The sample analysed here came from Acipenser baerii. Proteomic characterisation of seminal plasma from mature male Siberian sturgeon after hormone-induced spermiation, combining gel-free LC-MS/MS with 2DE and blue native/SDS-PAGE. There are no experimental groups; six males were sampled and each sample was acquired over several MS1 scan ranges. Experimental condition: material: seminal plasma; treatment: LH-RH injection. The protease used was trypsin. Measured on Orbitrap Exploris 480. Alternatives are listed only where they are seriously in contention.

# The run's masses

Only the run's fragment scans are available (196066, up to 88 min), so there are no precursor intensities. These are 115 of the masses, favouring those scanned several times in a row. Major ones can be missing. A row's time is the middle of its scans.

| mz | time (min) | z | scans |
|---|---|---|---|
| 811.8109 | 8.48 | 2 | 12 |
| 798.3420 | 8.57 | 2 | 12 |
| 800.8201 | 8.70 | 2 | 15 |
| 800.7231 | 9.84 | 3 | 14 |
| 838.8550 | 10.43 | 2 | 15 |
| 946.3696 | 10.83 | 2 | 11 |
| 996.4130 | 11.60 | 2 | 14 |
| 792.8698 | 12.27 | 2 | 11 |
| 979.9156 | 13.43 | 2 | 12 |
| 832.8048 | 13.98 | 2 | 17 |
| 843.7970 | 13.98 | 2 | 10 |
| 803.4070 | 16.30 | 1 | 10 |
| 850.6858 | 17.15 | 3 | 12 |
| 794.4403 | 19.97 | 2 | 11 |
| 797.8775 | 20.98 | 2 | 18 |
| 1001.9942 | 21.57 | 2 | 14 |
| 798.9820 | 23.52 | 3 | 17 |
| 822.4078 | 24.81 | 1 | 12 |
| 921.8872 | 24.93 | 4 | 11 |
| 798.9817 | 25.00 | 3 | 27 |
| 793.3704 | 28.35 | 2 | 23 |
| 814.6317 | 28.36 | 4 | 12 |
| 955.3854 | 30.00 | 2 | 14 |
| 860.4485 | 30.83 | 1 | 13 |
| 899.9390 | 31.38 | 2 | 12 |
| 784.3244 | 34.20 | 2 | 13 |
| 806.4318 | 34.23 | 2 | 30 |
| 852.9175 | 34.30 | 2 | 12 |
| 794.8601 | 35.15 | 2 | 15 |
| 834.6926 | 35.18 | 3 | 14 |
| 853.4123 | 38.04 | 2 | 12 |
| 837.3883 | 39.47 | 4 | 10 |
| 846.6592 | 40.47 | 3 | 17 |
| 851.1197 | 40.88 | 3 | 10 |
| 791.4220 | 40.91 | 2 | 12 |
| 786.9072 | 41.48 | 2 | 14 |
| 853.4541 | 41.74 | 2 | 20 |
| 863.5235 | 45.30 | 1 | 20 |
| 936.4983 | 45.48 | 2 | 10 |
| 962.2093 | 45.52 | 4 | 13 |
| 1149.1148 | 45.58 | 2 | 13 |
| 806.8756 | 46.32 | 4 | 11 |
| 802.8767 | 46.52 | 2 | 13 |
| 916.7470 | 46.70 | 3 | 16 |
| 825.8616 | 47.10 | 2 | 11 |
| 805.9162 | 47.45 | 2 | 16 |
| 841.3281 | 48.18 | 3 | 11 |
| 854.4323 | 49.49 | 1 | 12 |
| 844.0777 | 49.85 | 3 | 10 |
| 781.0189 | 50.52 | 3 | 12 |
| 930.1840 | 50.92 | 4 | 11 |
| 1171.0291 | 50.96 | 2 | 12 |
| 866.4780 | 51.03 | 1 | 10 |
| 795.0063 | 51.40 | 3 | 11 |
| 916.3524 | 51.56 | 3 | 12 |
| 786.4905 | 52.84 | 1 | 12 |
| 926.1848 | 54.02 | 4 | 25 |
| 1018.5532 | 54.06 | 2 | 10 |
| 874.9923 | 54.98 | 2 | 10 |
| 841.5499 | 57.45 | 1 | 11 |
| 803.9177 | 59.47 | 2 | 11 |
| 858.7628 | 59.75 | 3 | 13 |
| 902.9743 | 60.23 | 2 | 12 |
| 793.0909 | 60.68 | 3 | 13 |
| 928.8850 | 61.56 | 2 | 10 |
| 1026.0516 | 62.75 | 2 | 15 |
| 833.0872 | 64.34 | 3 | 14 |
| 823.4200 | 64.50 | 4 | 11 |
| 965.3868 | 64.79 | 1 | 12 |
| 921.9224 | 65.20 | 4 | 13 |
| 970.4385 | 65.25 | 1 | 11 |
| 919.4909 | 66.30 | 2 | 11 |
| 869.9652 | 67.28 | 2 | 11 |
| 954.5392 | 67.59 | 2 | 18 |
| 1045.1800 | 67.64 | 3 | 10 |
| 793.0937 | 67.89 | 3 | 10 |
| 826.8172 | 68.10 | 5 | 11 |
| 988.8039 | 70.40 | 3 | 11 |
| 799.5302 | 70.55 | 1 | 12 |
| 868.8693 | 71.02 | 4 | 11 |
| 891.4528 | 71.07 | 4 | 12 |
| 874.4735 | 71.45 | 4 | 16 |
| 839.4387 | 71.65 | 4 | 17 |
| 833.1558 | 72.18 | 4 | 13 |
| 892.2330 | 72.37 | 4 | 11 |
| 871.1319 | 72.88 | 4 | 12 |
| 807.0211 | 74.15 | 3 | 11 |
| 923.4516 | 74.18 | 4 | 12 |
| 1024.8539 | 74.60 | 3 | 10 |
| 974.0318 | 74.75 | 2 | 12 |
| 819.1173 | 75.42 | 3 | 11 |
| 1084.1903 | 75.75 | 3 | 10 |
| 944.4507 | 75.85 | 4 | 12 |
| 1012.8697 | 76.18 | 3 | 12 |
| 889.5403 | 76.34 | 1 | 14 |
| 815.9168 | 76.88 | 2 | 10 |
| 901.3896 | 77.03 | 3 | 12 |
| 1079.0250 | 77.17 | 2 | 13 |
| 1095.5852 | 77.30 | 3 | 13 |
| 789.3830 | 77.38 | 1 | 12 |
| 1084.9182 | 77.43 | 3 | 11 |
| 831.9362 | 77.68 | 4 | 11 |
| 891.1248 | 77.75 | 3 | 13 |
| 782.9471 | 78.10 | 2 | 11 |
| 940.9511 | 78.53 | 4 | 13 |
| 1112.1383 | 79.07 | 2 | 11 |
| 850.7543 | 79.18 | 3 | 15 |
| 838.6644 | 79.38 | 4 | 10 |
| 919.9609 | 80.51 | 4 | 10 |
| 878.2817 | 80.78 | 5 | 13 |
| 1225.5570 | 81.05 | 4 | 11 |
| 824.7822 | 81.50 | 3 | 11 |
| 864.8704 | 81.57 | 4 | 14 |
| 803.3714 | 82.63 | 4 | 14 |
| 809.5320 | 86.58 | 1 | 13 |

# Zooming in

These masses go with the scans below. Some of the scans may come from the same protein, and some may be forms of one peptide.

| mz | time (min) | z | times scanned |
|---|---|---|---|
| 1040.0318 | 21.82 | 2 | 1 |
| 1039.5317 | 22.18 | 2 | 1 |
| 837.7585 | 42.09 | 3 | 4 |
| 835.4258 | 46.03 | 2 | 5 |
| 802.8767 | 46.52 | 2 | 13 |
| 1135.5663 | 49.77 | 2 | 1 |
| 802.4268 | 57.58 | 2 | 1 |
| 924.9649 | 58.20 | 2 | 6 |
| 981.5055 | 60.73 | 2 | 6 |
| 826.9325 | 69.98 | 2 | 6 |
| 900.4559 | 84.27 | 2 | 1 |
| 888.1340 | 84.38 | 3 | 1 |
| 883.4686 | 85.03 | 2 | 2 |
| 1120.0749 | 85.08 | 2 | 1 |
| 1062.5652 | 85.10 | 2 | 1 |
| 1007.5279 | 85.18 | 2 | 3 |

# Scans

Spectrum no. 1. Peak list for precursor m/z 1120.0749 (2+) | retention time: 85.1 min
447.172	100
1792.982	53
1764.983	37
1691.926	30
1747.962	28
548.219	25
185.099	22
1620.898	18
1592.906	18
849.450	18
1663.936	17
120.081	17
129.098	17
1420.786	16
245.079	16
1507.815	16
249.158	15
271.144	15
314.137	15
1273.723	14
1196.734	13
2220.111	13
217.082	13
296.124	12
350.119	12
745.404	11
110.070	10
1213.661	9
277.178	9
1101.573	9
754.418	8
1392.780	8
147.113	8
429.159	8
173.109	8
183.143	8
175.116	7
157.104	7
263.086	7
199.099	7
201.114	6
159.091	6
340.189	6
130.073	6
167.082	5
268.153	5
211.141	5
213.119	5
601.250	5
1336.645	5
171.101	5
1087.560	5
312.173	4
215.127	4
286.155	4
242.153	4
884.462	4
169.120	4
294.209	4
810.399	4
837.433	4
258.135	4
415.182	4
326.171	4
Fragment matches: 263.086 [y2] | 350.119 [y3] | 447.172 [y4] | 548.219 [y5] | 849.450 [b7] | 1273.723 [b11] | 1420.786 [b12] | 1507.815 [b13] | 754.418 [b13^2] | 1620.898 [b14] | 1691.926 [b15] | 1792.982 [b16] | 245.079 [y2-H2O] | 429.159 [y4-H2O] | 601.250 [y6-H2O] | 745.404 [b13-H2O^2] | 249.158 [a2] | 1392.780 [a12] | 1592.906 [a14] | 1663.936 [a15] | 1764.983 [a16] | 217.082 [SE internal] | 296.124 [PSE-H2O internal] | 314.137 [PSE internal] | 415.182 [TPSE internal] | 120.081 [immonium F]
Top hit: YISDLTRPLTLFSLATPSED
Certainty: 90%
Next best: none close

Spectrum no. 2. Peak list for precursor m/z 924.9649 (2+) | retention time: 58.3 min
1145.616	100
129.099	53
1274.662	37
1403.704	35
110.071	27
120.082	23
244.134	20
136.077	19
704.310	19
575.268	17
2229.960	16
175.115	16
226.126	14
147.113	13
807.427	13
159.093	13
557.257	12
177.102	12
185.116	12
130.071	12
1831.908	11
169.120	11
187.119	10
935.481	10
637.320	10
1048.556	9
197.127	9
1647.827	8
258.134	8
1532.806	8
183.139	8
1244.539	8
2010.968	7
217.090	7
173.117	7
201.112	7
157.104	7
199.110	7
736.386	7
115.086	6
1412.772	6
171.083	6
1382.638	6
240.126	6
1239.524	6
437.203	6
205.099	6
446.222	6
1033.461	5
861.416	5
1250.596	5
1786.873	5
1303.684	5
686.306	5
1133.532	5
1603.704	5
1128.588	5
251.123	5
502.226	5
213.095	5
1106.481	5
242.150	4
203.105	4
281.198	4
Fragment matches: 437.203 [y3] | 637.320 [y5] | 736.386 [y6] | 807.427 [y7] | 935.481 [y8] | 1048.556 [y9] | 1145.616 [y10] | 1274.662 [y11] | 1403.704 [y12] | 203.105 [b2] | 446.222 [b4] | 575.268 [b5] | 704.310 [b6] | 1128.588 [y10-NH3] | 557.257 [b5-H2O] | 686.306 [b6-H2O]
Top hit: TTDKEEPLQAVTVC(+45.99)LR
Certainty: 99%
Next best: none close

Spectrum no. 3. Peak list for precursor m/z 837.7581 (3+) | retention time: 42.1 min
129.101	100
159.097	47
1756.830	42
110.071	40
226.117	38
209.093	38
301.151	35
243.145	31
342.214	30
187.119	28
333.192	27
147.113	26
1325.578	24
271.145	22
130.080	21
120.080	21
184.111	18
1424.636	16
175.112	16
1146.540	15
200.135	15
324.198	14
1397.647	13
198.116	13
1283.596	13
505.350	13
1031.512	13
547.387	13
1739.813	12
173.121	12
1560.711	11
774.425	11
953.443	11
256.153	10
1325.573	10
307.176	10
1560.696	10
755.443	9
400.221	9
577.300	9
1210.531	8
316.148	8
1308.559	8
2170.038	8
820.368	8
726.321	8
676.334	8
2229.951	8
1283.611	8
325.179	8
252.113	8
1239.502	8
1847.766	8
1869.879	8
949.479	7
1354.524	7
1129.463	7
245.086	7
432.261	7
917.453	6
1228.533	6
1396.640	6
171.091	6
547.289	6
Fragment matches: 147.113 [y1] | 333.192 [y2] | 432.261 [y3] | 547.289 [y4] | 676.334 [y5] | 1031.512 [y8] | 1146.540 [y9] | 1283.596 [y10] | 1397.647 [y11] | 1560.711 [y12] | 1756.830 [y14] | 2170.038 [y18] | 243.145 [b2] | 342.214 [b3] | 755.443 [b7] | 129.101 [y1-H2O] | 1739.813 [y14-NH3] | 226.117 [b2-NH3] | 324.198 [b3-H2O] | 301.151 [SVN internal] | 400.221 [VSVN internal] | 726.321 [PVYNHD internal] | 110.071 [immonium H]
Top hit: NKVSVNIPVYNHDNLQEDVWK
Certainty: 99%
Next best: none close

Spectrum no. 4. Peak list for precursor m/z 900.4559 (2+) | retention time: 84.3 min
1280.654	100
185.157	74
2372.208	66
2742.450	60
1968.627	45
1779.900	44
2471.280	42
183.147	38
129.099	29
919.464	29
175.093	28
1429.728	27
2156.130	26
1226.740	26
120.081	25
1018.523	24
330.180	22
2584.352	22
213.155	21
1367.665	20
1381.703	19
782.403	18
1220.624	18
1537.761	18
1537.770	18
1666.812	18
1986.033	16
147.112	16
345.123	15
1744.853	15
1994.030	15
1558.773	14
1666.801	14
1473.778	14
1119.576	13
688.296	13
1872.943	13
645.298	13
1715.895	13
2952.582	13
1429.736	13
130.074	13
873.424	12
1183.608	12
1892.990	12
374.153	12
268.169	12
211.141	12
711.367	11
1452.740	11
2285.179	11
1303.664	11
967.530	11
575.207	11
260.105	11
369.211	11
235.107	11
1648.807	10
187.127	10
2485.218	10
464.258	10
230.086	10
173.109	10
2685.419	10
Fragment matches: 147.112 [y1] | 967.530 [y8] | 1183.608 [y10] | 1280.654 [y11] | 1381.703 [y12] | 1452.740 [y13] | 235.107 [b2] | 330.180 [b3-H2O] | 120.081 [immonium F]
Top hit: FSLATPSEDNAFLLFK
Certainty: 90%
Next best: none close

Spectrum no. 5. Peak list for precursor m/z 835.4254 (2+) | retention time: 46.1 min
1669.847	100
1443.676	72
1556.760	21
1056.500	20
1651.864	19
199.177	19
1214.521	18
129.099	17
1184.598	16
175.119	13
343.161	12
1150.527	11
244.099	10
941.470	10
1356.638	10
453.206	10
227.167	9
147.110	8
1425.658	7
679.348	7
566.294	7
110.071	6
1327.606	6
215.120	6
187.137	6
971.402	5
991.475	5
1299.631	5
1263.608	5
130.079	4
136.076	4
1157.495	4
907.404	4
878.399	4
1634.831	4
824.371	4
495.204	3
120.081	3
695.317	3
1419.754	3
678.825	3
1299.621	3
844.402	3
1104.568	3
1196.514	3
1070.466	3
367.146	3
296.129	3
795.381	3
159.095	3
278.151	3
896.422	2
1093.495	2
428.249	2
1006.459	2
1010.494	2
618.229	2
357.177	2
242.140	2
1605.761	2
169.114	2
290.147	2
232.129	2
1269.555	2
Fragment matches: 175.119 [y1] | 290.147 [y2] | 453.206 [y3] | 566.294 [y4] | 941.470 [y7] | 1056.500 [y8] | 1184.598 [y9] | 1299.621 [y10] | 1356.638 [y11] | 678.825 [y11^2] | 1443.676 [y12] | 1556.760 [y13] | 844.402 [b8] | 991.475 [b9] | 1104.568 [b10] | 1425.658 [y12-H2O] | 199.177 [a2] | 1669.847 [precursor] | 120.081 [immonium F] | 136.076 [immonium Y]
Top hit: LLSGDKDDFLIYDR
Certainty: 99%
Next best: none close

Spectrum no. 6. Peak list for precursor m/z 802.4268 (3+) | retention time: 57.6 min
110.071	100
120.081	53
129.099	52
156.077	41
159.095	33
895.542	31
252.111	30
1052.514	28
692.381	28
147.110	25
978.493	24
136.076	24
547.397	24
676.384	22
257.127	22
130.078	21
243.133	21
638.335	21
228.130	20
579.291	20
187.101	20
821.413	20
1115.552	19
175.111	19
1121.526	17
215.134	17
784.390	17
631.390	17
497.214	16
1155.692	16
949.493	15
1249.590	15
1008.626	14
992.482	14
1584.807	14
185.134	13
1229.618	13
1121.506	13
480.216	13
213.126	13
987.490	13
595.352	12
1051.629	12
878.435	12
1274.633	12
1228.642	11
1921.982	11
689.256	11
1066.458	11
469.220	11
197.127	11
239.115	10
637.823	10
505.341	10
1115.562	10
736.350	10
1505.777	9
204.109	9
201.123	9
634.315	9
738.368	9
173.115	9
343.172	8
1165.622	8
Fragment matches: none
Top hit: no peptide assigned

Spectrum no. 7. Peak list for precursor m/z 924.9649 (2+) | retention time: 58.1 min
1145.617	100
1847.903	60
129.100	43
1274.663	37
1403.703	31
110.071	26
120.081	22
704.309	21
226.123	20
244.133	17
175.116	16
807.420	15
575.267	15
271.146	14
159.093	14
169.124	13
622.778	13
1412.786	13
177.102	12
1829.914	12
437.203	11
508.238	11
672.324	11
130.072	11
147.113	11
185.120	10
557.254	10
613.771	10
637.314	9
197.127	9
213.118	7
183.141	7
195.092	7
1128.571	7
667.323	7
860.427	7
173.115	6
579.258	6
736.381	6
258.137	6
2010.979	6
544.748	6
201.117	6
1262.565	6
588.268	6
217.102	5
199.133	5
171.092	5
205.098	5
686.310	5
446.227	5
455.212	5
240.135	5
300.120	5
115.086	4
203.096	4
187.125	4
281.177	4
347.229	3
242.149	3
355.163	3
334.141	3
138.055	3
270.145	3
Same precursor as scan 2 and at about the same time. The peaks in common include that scan's b6, y3, y5, y6, y7, y10, y11 and y12.
Fragment matches: 175.116 [y1] | 437.203 [y3] | 637.314 [y5] | 736.381 [y6] | 807.420 [y7] | 1145.617 [y10] | 1274.663 [y11] | 1403.703 [y12] | 446.227 [b4] | 575.267 [b5] | 704.309 [b6] | 1128.571 [y10-NH3] | 300.120 [b3-H2O] | 557.254 [b5-H2O] | 686.310 [b6-H2O]
Top hit: TTDKEEPLQAVTVC(+45.99)LR
Certainty: 99%
Next best: none close

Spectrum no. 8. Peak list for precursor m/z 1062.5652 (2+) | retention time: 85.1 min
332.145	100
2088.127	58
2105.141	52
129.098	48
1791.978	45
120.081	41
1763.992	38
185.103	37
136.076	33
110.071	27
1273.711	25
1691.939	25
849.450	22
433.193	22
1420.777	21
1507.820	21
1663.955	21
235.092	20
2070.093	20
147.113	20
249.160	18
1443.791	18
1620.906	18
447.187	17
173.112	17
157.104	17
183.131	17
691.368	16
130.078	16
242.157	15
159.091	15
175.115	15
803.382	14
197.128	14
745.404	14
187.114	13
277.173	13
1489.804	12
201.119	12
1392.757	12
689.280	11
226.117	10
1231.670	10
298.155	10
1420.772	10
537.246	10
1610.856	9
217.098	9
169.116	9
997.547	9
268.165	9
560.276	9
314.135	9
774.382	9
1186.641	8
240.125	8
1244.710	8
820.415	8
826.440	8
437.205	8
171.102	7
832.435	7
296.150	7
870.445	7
Compared with scan 1, the neutral mass is about 115.02 Da lighter. Recurring here: scan 1's b7, b11, b12, b13, b14 and b15. Moved by the same mass: that scan's y3 to 235.092 (y2 here), y4 to 332.145 (y3 here), y5 to 433.193 (y4 here).
Fragment matches: 235.092 [y2] | 332.145 [y3] | 433.193 [y4] | 849.450 [b7] | 1273.711 [b11] | 1420.777 [b12] | 1507.820 [b13] | 1620.906 [b14] | 1691.939 [b15] | 314.135 [y3-H2O] | 832.435 [b7-NH3] | 1489.804 [b13-H2O] | 745.404 [b13-H2O^2] | 249.160 [a2] | 120.081 [immonium F] | 136.076 [immonium Y]
Top hit: YISDLTRPLTLFSLATPSE
Certainty: 90%
Next best: none close

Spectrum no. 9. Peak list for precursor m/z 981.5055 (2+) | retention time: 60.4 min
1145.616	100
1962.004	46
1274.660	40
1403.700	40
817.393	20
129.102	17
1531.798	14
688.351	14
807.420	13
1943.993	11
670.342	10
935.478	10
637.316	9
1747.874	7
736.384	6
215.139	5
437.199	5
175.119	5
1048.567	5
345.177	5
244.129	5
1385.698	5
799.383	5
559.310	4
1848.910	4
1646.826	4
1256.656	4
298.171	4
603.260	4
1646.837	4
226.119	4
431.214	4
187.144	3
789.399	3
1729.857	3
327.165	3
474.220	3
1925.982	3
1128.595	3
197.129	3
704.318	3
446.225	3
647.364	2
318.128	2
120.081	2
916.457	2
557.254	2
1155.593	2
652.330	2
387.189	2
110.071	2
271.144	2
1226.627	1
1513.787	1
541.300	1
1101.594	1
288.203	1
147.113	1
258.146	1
Relative to scan 2, this peptide measures about 113.08 Da heavier. Shared peaks include scan 2's y5, y6, y7, y8, y9, y10, y11 and y12. Moved by the same mass: that scan's b4 to 559.310 (b5 here), b5 to 688.351 (b6 here), b6 to 817.393 (b7 here).
Fragment matches: 175.119 [y1] | 288.203 [y2] | 437.199 [y3] | 637.316 [y5] | 736.384 [y6] | 807.420 [y7] | 935.478 [y8] | 1048.567 [y9] | 1145.616 [y10] | 1274.660 [y11] | 1403.700 [y12] | 1531.798 [y13] | 1646.826 [y14] | 1747.874 [y15] | 1848.910 [y16] | 215.139 [b2] | 431.214 [b4] | 559.310 [b5] | 688.351 [b6] | 817.393 [b7] | 1155.593 [b10] | 1226.627 [b11] | 1128.595 [y10-NH3] | 1256.656 [y11-H2O] | 1385.698 [y12-H2O] | 1513.787 [y13-H2O] | 1729.857 [y15-H2O] | 916.457 [y16-NH3^2] | 197.129 [b2-H2O] | 541.300 [b5-H2O] | 670.342 [b6-H2O] | 799.383 [b7-H2O] | 187.144 [a2] | 789.399 [a7] | 1962.004 [precursor] | 244.129 [DK internal] | 258.146 [KE internal] | 318.128 [TTD internal] | 327.165 [TDK-H2O internal] | 345.177 [TDK internal] | 387.189 [KEE internal] | 446.225 [TTDK internal] | 474.220 [TDKE internal]
Top hit: LTTDKEEPLQAVTVC(+45.99)LR
Certainty: 99%
Next best: none close

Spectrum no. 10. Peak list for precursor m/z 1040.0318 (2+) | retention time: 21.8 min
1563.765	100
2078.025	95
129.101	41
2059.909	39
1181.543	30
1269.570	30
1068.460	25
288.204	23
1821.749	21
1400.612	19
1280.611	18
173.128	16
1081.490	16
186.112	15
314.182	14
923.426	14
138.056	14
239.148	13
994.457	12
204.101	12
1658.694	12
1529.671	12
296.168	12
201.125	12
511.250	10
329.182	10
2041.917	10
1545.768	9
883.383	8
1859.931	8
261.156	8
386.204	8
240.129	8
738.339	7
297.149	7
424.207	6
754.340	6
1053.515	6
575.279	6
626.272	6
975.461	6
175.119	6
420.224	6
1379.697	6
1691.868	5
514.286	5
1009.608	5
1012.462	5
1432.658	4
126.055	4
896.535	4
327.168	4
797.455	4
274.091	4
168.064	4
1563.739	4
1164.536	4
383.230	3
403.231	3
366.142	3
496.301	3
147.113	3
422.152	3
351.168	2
Fragment matches: 147.113 [y1] | 261.156 [y3] | 511.250 [y5] | 626.272 [y6] | 754.340 [y7] | 883.383 [y8] | 1068.460 [y10] | 1181.543 [y11] | 1280.611 [y12] | 1379.697 [y13] | 1563.765 [y15] | 1691.868 [y16] | 201.125 [b2] | 329.182 [b3] | 386.204 [b4] | 797.455 [b8] | 896.535 [b9] | 1009.608 [b10] | 129.101 [y1-H2O] | 1164.536 [y11-NH3] | 1545.768 [y15-H2O] | 1859.931 [y18-NH3] | 496.301 [b10-H2O^2] | 173.128 [a2] | 314.182 [QGK internal] | 383.230 [PSVV internal]
Top hit: SLQGKPSVVLGQEQDSYGGK picked at isotope +2
Certainty: 99%
Next best: none close

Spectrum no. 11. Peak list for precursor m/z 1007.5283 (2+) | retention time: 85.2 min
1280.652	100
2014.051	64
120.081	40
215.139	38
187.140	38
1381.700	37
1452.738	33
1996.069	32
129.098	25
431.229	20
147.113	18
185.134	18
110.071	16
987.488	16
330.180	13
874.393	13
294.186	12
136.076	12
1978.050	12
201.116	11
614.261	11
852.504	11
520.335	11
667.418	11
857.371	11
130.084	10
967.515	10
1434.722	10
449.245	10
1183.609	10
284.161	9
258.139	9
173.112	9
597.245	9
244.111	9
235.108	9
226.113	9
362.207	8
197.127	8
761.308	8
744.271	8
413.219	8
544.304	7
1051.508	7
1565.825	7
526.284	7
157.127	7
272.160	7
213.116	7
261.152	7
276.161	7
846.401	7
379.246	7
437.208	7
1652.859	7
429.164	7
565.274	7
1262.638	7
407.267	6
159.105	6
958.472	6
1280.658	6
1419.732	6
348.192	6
Relative to scan 4, this peptide measures about 214.14 Da heavier. The peaks in common include that scan's y1, y8, y10, y11, y12 and y13. Shifted by that mass: that scan's b2 to 449.245 (b4 here).
Fragment matches: 147.113 [y1] | 294.186 [y2] | 407.267 [y3] | 667.418 [y5] | 852.504 [y7] | 967.515 [y8] | 1183.609 [y10] | 1280.652 [y11] | 1381.700 [y12] | 1452.738 [y13] | 1565.825 [y14] | 1652.859 [y15] | 215.139 [b2] | 362.207 [b3] | 449.245 [b4] | 130.084 [y1-NH3] | 1262.638 [y11-H2O] | 1434.722 [y13-H2O] | 197.127 [b2-H2O] | 431.229 [b4-H2O] | 544.304 [b5-H2O] | 2014.051 [precursor] | 235.108 [FS internal] | 272.160 [SLA internal] | 330.180 [LFS-H2O internal] | 348.192 [LFS internal] | 429.164 [PSED internal] | 120.081 [immonium F]
Top hit: TLFSLATPSEDNAFLLFK
Certainty: 99%
Next best: none close

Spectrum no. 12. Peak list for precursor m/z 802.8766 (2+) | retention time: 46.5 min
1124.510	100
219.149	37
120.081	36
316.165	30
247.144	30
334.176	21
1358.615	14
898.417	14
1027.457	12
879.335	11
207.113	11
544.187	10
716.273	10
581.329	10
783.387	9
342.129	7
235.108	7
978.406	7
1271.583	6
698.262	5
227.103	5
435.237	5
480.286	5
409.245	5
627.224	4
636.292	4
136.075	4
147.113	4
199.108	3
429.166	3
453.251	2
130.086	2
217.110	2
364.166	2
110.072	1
Fragment matches: 147.113 [y1] | 409.245 [y3] | 480.286 [y4] | 581.329 [y5] | 783.387 [y7] | 898.417 [y8] | 1027.457 [y9] | 1124.510 [y10] | 1271.583 [y11] | 636.292 [y11^2] | 1358.615 [y12] | 247.144 [b2] | 334.176 [b3] | 130.086 [y1-NH3] | 316.165 [b3-H2O] | 219.149 [a2] | 199.108 [PE-CO internal] | 207.113 [FS-CO internal] | 227.103 [PE internal] | 235.108 [FS internal] | 342.129 [PED internal] | 544.187 [PEDSD internal] | 120.081 [immonium F] | 136.075 [immonium Y]
Top hit: VFSFPEDSDTAYVK
Certainty: 99%
Next best: none close

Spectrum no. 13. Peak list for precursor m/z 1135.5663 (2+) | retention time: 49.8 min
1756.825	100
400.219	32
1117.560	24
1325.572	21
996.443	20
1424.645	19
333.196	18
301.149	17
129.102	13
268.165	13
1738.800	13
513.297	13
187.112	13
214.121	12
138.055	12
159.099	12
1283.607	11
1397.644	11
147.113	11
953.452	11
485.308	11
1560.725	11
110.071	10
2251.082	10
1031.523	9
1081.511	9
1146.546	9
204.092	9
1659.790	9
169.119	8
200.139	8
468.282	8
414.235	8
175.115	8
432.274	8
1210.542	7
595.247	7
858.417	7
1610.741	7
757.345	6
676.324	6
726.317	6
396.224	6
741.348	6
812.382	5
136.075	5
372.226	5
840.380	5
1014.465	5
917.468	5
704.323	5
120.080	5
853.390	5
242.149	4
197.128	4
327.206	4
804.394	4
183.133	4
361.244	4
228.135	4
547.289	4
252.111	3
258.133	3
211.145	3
Fragment matches: 147.113 [y1] | 333.196 [y2] | 547.289 [y4] | 676.324 [y5] | 804.394 [y6] | 917.468 [y7] | 1031.523 [y8] | 1146.546 [y9] | 1283.607 [y10] | 1397.644 [y11] | 1560.725 [y12] | 1659.790 [y13] | 1756.825 [y14] | 400.219 [b4] | 513.297 [b5] | 129.102 [y1-H2O] | 1738.800 [y14-H2O] | 268.165 [b3-H2O] | 372.226 [a4] | 485.308 [a5] | 197.128 [PV internal] | 200.139 [NI-CO internal] | 211.145 [IP internal] | 214.121 [VN internal] | 228.135 [NI internal] | 242.149 [LQ internal] | 252.111 [NH internal] | 301.149 [SVN internal] | 327.206 [VNI internal] | 414.235 [SVNI internal] | 110.071 [immonium H] | 136.075 [immonium Y]
Top hit: VSVNIPVYNHDNLQEDVWK picked at isotope +1
Certainty: 99%
Next best: none close

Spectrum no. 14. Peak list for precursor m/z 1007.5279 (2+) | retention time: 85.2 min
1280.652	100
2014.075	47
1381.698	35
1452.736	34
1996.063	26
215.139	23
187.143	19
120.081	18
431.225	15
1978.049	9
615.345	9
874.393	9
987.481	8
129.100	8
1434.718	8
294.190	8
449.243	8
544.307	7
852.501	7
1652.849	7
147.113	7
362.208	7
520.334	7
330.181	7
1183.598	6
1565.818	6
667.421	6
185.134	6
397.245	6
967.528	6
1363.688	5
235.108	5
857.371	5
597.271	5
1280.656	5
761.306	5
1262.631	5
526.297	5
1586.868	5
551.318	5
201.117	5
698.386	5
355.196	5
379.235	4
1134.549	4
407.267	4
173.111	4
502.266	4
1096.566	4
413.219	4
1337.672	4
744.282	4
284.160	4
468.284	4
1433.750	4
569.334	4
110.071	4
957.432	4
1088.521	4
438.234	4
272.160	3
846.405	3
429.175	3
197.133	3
Same precursor as scan 11 and at about the same time. Recurring here: scan 11's y7, y8, y10, y11, y12, y13, y14 and y15.
Fragment matches: 147.113 [y1] | 407.267 [y3] | 667.421 [y5] | 852.501 [y7] | 967.528 [y8] | 1096.566 [y9] | 1183.598 [y10] | 1280.652 [y11] | 1381.698 [y12] | 1452.736 [y13] | 1565.818 [y14] | 1652.849 [y15] | 215.139 [b2] | 362.208 [b3] | 449.243 [b4] | 1262.631 [y11-H2O] | 1363.688 [y12-H2O] | 1434.718 [y13-H2O] | 431.225 [b4-H2O] | 544.307 [b5-H2O] | 615.345 [b6-H2O] | 187.143 [a2] | 235.108 [FS internal] | 272.160 [SLA internal] | 120.081 [immonium F]
Top hit: TLFSLATPSEDNAFLLFK
Certainty: 99%
Next best: none close

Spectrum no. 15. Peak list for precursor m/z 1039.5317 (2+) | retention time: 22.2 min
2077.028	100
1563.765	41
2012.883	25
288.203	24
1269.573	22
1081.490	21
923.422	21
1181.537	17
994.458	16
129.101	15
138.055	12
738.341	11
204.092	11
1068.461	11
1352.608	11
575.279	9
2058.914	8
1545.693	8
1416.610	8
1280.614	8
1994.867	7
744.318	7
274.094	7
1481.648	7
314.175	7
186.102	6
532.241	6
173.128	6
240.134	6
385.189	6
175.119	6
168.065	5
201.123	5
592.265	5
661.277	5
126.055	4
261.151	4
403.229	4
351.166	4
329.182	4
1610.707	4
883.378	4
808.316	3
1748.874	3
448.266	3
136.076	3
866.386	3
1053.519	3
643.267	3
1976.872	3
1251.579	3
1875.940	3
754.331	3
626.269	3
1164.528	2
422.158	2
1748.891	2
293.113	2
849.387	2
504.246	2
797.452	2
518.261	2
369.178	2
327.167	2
Fragment matches: 261.151 [y3] | 626.269 [y6] | 754.331 [y7] | 883.378 [y8] | 1068.461 [y10] | 1181.537 [y11] | 1280.614 [y12] | 1563.765 [y15] | 1748.874 [y17] | 201.123 [b2] | 329.182 [b3] | 797.452 [b8] | 129.101 [y1-H2O] | 1164.528 [y11-NH3] | 369.178 [b4-NH3] | 173.128 [a2] | 136.076 [immonium Y]
Top hit: SLQGKPSVVLGQEQDSYGGK picked at isotope +1
Certainty: 99%
Next best: none close

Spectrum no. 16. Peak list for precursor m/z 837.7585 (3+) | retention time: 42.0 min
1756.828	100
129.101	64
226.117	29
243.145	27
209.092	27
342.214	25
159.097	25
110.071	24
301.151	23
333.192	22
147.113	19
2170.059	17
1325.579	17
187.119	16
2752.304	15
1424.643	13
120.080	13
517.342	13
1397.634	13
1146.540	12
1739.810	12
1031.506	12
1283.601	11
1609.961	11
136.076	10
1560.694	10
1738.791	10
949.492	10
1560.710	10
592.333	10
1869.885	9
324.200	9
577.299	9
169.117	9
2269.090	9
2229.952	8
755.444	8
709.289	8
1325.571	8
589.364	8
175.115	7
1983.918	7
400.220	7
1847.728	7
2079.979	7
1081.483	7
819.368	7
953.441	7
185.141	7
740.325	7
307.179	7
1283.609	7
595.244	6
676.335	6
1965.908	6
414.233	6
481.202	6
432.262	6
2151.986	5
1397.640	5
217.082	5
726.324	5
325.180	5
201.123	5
Same precursor as scan 3 and at about the same time. The peaks in common include scan 3's y5, y8, y9, y10, y11, y12, y14 and y18.
Fragment matches: 147.113 [y1] | 333.192 [y2] | 432.262 [y3] | 676.335 [y5] | 1031.506 [y8] | 1146.540 [y9] | 1283.601 [y10] | 1397.640 [y11] | 1560.710 [y12] | 1756.828 [y14] | 1869.885 [y15] | 2170.059 [y18] | 2269.090 [y19] | 243.145 [b2] | 342.214 [b3] | 755.444 [b7] | 2079.979 [b18] | 129.101 [y1-H2O] | 1738.791 [y14-H2O] | 1739.810 [y14-NH3] | 226.117 [b2-NH3] | 324.200 [b3-H2O] | 301.151 [SVN internal] | 400.220 [VSVN internal] | 414.233 [SVNI internal] | 726.324 [PVYNHD internal] | 110.071 [immonium H] | 136.076 [immonium Y]
Top hit: NKVSVNIPVYNHDNLQEDVWK
Certainty: 99%
Next best: none close

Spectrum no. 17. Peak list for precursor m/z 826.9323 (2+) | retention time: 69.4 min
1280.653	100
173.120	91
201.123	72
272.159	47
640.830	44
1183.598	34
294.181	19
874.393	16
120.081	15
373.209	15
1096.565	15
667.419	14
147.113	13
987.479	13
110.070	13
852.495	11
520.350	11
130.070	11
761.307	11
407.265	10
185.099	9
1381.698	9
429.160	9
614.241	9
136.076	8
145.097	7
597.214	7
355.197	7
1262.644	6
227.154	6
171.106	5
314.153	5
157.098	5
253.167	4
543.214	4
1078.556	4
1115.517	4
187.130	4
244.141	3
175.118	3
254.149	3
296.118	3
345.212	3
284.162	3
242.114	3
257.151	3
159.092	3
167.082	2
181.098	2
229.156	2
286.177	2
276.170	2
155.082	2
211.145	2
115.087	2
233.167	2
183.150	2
Against scan 4, the neutral mass is about 147.05 Da lighter. The peaks in common include that scan's y1, y10, y11 and y12.
Fragment matches: 147.113 [y1] | 294.181 [y2] | 407.265 [y3] | 520.350 [y4] | 667.419 [y5] | 852.495 [y7] | 1096.565 [y9] | 1183.598 [y10] | 1280.653 [y11] | 640.830 [y11^2] | 1381.698 [y12] | 201.123 [b2] | 272.159 [b3] | 373.209 [b4] | 276.170 [y2-H2O] | 1078.556 [y9-H2O] | 1262.644 [y11-H2O] | 254.149 [b3-H2O] | 355.197 [b4-H2O] | 345.212 [a4] | 286.177 [LAT internal] | 429.160 [PSED internal] | 614.241 [PSEDNA internal] | 120.081 [immonium F]
Top hit: SLATPSEDNAFLLFK
Certainty: 99%
Next best: none close

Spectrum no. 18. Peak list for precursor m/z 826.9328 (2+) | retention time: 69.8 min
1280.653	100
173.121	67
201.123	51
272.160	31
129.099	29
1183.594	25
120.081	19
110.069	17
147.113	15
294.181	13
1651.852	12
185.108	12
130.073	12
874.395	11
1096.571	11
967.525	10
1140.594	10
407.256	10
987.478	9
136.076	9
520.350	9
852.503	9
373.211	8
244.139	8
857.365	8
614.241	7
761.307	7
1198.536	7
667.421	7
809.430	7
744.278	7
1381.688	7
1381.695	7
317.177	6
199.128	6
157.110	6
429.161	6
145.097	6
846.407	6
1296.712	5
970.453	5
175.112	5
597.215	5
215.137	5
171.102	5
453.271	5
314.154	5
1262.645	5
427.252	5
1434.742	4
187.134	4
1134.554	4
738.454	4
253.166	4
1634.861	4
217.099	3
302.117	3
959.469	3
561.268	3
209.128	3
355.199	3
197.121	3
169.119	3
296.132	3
The same precursor as scan 17 and at about the same time. Shared peaks include scan 17's y2, y4, y5, y7, y9, y10, y11 and y12.
Fragment matches: 147.113 [y1] | 294.181 [y2] | 520.350 [y4] | 667.421 [y5] | 738.454 [y6] | 852.503 [y7] | 967.525 [y8] | 1096.571 [y9] | 1183.594 [y10] | 1280.653 [y11] | 1381.695 [y12] | 201.123 [b2] | 272.160 [b3] | 373.211 [b4] | 1262.645 [y11-H2O] | 1434.742 [y13-H2O] | 355.199 [b4-H2O] | 429.161 [PSED internal] | 614.241 [PSEDNA internal] | 120.081 [immonium F]
Top hit: SLATPSEDNAFLLFK
Certainty: 99%
Next best: none close

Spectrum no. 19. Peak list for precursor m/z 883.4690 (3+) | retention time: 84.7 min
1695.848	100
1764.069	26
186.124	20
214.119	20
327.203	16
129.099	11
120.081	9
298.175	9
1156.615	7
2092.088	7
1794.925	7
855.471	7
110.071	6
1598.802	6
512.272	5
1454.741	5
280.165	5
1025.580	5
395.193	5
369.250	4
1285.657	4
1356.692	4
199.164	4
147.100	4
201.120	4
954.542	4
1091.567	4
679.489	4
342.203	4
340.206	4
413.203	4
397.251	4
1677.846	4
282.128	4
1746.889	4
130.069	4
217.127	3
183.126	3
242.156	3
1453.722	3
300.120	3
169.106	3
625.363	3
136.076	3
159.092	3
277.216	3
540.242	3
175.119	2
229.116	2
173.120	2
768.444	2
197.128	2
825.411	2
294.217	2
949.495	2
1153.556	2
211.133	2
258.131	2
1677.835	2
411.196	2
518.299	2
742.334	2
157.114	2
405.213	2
Fragment matches: 175.119 [y1] | 405.213 [y3] | 518.299 [y4] | 768.444 [y6] | 855.471 [y7] | 954.542 [y8] | 1025.580 [y9] | 1156.615 [y10] | 1285.657 [y11] | 1356.692 [y12] | 1598.802 [y16] | 1695.848 [y17] | 1794.925 [y18] | 2092.088 [y21] | 214.119 [b2] | 327.203 [b3] | 1677.835 [y17-H2O] | 186.124 [a2] | 197.128 [VP internal] | 280.165 [PSL-H2O internal] | 298.175 [PSL internal] | 300.120 [DPS internal] | 342.203 [LID internal] | 413.203 [IDPS internal] | 110.071 [immonium H]
Top hit: NVLIDPSLVPGGGAAEMAVSHLLTER picked at isotope +2
Certainty: 99%
Next best: none close

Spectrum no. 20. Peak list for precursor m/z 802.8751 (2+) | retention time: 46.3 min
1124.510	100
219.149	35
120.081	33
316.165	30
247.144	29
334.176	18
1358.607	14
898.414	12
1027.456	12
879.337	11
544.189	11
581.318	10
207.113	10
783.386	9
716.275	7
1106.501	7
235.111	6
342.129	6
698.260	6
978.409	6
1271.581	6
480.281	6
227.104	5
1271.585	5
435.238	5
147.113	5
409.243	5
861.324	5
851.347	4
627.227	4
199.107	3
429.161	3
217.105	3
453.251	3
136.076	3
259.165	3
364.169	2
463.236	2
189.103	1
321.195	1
The same precursor as scan 12 and at about the same time. Recurring here: that scan's y3, y4, y7, y8, y9, y10, y11 and y12.
Fragment matches: 147.113 [y1] | 409.243 [y3] | 480.281 [y4] | 783.386 [y7] | 898.414 [y8] | 1027.456 [y9] | 1124.510 [y10] | 1271.581 [y11] | 1358.607 [y12] | 247.144 [b2] | 334.176 [b3] | 1106.501 [y10-H2O] | 316.165 [b3-H2O] | 463.236 [b4-H2O] | 219.149 [a2] | 199.107 [PE-CO internal] | 227.104 [PE internal] | 342.129 [PED internal] | 429.161 [PEDS internal] | 544.189 [PEDSD internal] | 120.081 [immonium F] | 136.076 [immonium Y]
Top hit: VFSFPEDSDTAYVK
Certainty: 99%
Next best: none close

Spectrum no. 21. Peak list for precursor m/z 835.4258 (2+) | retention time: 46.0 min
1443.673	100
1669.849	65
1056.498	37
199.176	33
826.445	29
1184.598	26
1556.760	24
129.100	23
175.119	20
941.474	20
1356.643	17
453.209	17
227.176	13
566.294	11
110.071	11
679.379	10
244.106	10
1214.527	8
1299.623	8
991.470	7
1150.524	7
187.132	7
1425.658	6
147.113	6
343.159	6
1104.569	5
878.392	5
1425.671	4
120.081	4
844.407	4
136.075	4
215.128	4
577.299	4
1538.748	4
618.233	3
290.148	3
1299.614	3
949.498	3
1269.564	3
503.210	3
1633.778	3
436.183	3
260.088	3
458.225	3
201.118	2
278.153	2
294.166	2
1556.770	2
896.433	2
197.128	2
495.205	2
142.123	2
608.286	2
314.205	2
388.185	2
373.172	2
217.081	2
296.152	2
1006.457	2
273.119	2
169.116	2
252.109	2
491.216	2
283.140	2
Same precursor as scan 5 and at about the same time. Shared peaks include scan 5's y4, y7, y8, y9, y10, y11, y12 and y13.
Fragment matches: 175.119 [y1] | 290.148 [y2] | 453.209 [y3] | 566.294 [y4] | 679.379 [y5] | 826.445 [y6] | 941.474 [y7] | 1056.498 [y8] | 1184.598 [y9] | 1299.623 [y10] | 1356.643 [y11] | 1443.673 [y12] | 1556.760 [y13] | 227.176 [b2] | 314.205 [b3] | 844.407 [b8] | 991.470 [b9] | 1104.569 [b10] | 273.119 [y2-NH3] | 436.183 [y3-NH3] | 1425.658 [y12-H2O] | 1538.748 [y13-H2O] | 1669.849 [precursor] | 260.088 [SGD internal] | 373.172 [LSGD internal] | 388.185 [SGDK internal] | 491.216 [DDFL internal] | 120.081 [immonium F] | 136.075 [immonium Y]
Top hit: LLSGDKDDFLIYDR
Certainty: 99%
Next best: none close

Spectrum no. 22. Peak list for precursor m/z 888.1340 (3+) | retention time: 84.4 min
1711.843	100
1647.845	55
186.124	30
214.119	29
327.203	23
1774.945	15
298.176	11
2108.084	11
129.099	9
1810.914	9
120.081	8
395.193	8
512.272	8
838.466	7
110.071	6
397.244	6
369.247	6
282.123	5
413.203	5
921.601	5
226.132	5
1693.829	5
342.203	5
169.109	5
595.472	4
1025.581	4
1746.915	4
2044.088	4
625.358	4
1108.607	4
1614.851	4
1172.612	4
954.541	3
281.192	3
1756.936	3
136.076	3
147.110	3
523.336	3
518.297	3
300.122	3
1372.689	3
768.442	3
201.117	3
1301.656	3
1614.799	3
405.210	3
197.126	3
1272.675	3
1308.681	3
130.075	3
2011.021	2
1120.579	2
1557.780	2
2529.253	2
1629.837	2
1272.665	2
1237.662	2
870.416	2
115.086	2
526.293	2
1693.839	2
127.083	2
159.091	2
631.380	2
Fragment matches: 405.210 [y3] | 518.297 [y4] | 631.380 [y5] | 768.442 [y6] | 954.541 [y8] | 1025.581 [y9] | 1172.612 [y10] | 1301.656 [y11] | 1372.689 [y12] | 1557.780 [y15] | 1614.799 [y16] | 1711.843 [y17] | 1810.914 [y18] | 2011.021 [y20] | 2108.084 [y21] | 214.119 [b2] | 327.203 [b3] | 1108.607 [y10-CH4SO] | 1237.662 [y11-CH4SO] | 1647.845 [y17-CH4SO] | 1693.829 [y17-H2O] | 1746.915 [y18-CH4SO] | 2044.088 [y21-CH4SO] | 1120.579 [b23-H2O^2] | 186.124 [a2] | 298.176 [PSL internal] | 300.122 [DPS internal] | 342.203 [LID internal] | 397.244 [PSLV internal] | 413.203 [IDPS internal] | 110.071 [immonium H]
Top hit: NVLIDPSLVPGGGAAEM(+15.99)AVSHLLTER
Certainty: 99%
Next best: none close

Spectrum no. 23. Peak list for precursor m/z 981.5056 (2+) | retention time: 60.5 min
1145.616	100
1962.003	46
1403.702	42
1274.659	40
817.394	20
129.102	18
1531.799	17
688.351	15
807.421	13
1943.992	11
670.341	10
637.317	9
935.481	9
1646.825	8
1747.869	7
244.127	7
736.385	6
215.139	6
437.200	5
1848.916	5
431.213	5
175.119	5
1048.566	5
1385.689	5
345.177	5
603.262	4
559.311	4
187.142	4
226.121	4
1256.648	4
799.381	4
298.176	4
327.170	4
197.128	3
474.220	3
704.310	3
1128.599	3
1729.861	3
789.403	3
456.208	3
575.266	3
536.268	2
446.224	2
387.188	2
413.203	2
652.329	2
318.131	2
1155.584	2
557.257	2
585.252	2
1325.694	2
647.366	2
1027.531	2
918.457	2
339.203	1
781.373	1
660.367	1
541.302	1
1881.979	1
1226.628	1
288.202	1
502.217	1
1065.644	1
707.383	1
The same precursor as scan 9 and at about the same time. Shared peaks include scan 9's y9, y10, y11, y12, y13, y14, y15 and y16.
Fragment matches: 175.119 [y1] | 288.202 [y2] | 437.200 [y3] | 536.268 [y4] | 637.317 [y5] | 736.385 [y6] | 807.421 [y7] | 935.481 [y8] | 1048.566 [y9] | 1145.616 [y10] | 1274.659 [y11] | 1403.702 [y12] | 1531.799 [y13] | 1646.825 [y14] | 1747.869 [y15] | 1848.916 [y16] | 215.139 [b2] | 431.213 [b4] | 559.311 [b5] | 688.351 [b6] | 817.394 [b7] | 1027.531 [b9] | 1155.584 [b10] | 1226.628 [b11] | 1325.694 [b12] | 918.457 [y8-NH3] | 1128.599 [y10-NH3] | 1256.648 [y11-H2O] | 1385.689 [y12-H2O] | 1729.861 [y15-H2O] | 197.128 [b2-H2O] | 298.176 [b3-H2O] | 413.203 [b4-H2O] | 541.302 [b5-H2O] | 670.341 [b6-H2O] | 799.381 [b7-H2O] | 187.142 [a2] | 789.403 [a7] | 1962.003 [precursor] | 244.127 [DK internal] | 318.131 [TTD internal] | 339.203 [PLQ internal] | 345.177 [TDK internal] | 387.188 [KEE internal] | 446.224 [TTDK internal] | 474.220 [TDKE internal] | 502.217 [DKEE internal]
Top hit: LTTDKEEPLQAVTVC(+45.99)LR
Certainty: 99%
Next best: none close

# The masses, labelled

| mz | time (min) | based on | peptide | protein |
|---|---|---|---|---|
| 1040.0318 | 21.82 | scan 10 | SLQGKPSVVLGQEQDSYGGK picked at isotope +2 | Pentraxin family member (A0A662YMV0) |
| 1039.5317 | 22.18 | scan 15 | SLQGKPSVVLGQEQDSYGGK picked at isotope +1 | Pentraxin family member (A0A662YMV0) |
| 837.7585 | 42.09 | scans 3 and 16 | NKVSVNIPVYNHDNLQEDVWK | Selenoprotein P (A0A444V812) |
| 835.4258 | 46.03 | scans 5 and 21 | LLSGDKDDFLIYDR | Selenoprotein P (A0A444V812) |
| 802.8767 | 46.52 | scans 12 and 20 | VFSFPEDSDTAYVK | Pentraxin family member (A0A662YMV0) |
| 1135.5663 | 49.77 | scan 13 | VSVNIPVYNHDNLQEDVWK picked at isotope +1 | Selenoprotein P (A0A444V812) |
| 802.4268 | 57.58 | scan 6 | not assigned | - |
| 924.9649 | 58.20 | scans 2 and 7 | TTDKEEPLQAVTVC(+45.99)LR | Pentraxin family member (A0A662YMV0) |
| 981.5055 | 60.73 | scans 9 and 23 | LTTDKEEPLQAVTVC(+45.99)LR | Pentraxin family member (A0A662YMV0) |
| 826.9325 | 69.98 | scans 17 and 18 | SLATPSEDNAFLLFK | Pentraxin family member (A0A662YMV0) |
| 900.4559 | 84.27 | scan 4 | FSLATPSEDNAFLLFK | Pentraxin family member (A0A662YMV0) |
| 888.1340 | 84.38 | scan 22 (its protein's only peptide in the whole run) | NVLIDPSLVPGGGAAEM(+15.99)AVSHLLTER | cct3 (rests on one peptide) |
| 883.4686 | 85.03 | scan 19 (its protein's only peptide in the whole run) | NVLIDPSLVPGGGAAEMAVSHLLTER picked at isotope +2 | cct3 (rests on one peptide) |
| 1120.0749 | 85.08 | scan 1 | YISDLTRPLTLFSLATPSED | Pentraxin family member (A0A662YMV0) |
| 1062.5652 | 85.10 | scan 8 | YISDLTRPLTLFSLATPSE | Pentraxin family member (A0A662YMV0) |
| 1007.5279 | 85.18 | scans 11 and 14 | TLFSLATPSEDNAFLLFK | Pentraxin family member (A0A662YMV0) |

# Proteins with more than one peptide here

- Scans 1, 2, 4, 7, 8, 9, 10, 11, 12, 14, 15, 17, 18, 20 and 23: 9 peptides of Pentraxin family member (EOD39_13705, A0A662YMV0, Acipenser ruthenus). These scans cover residues 25-82 and 144-163 of its 241 residues.
- Scans 3, 5, 13, 16 and 21: 3 peptides of Selenoprotein P (EOD39_15625, A0A444V812, Acipenser ruthenus). These scans cover residues 19-53 of its 115 residues.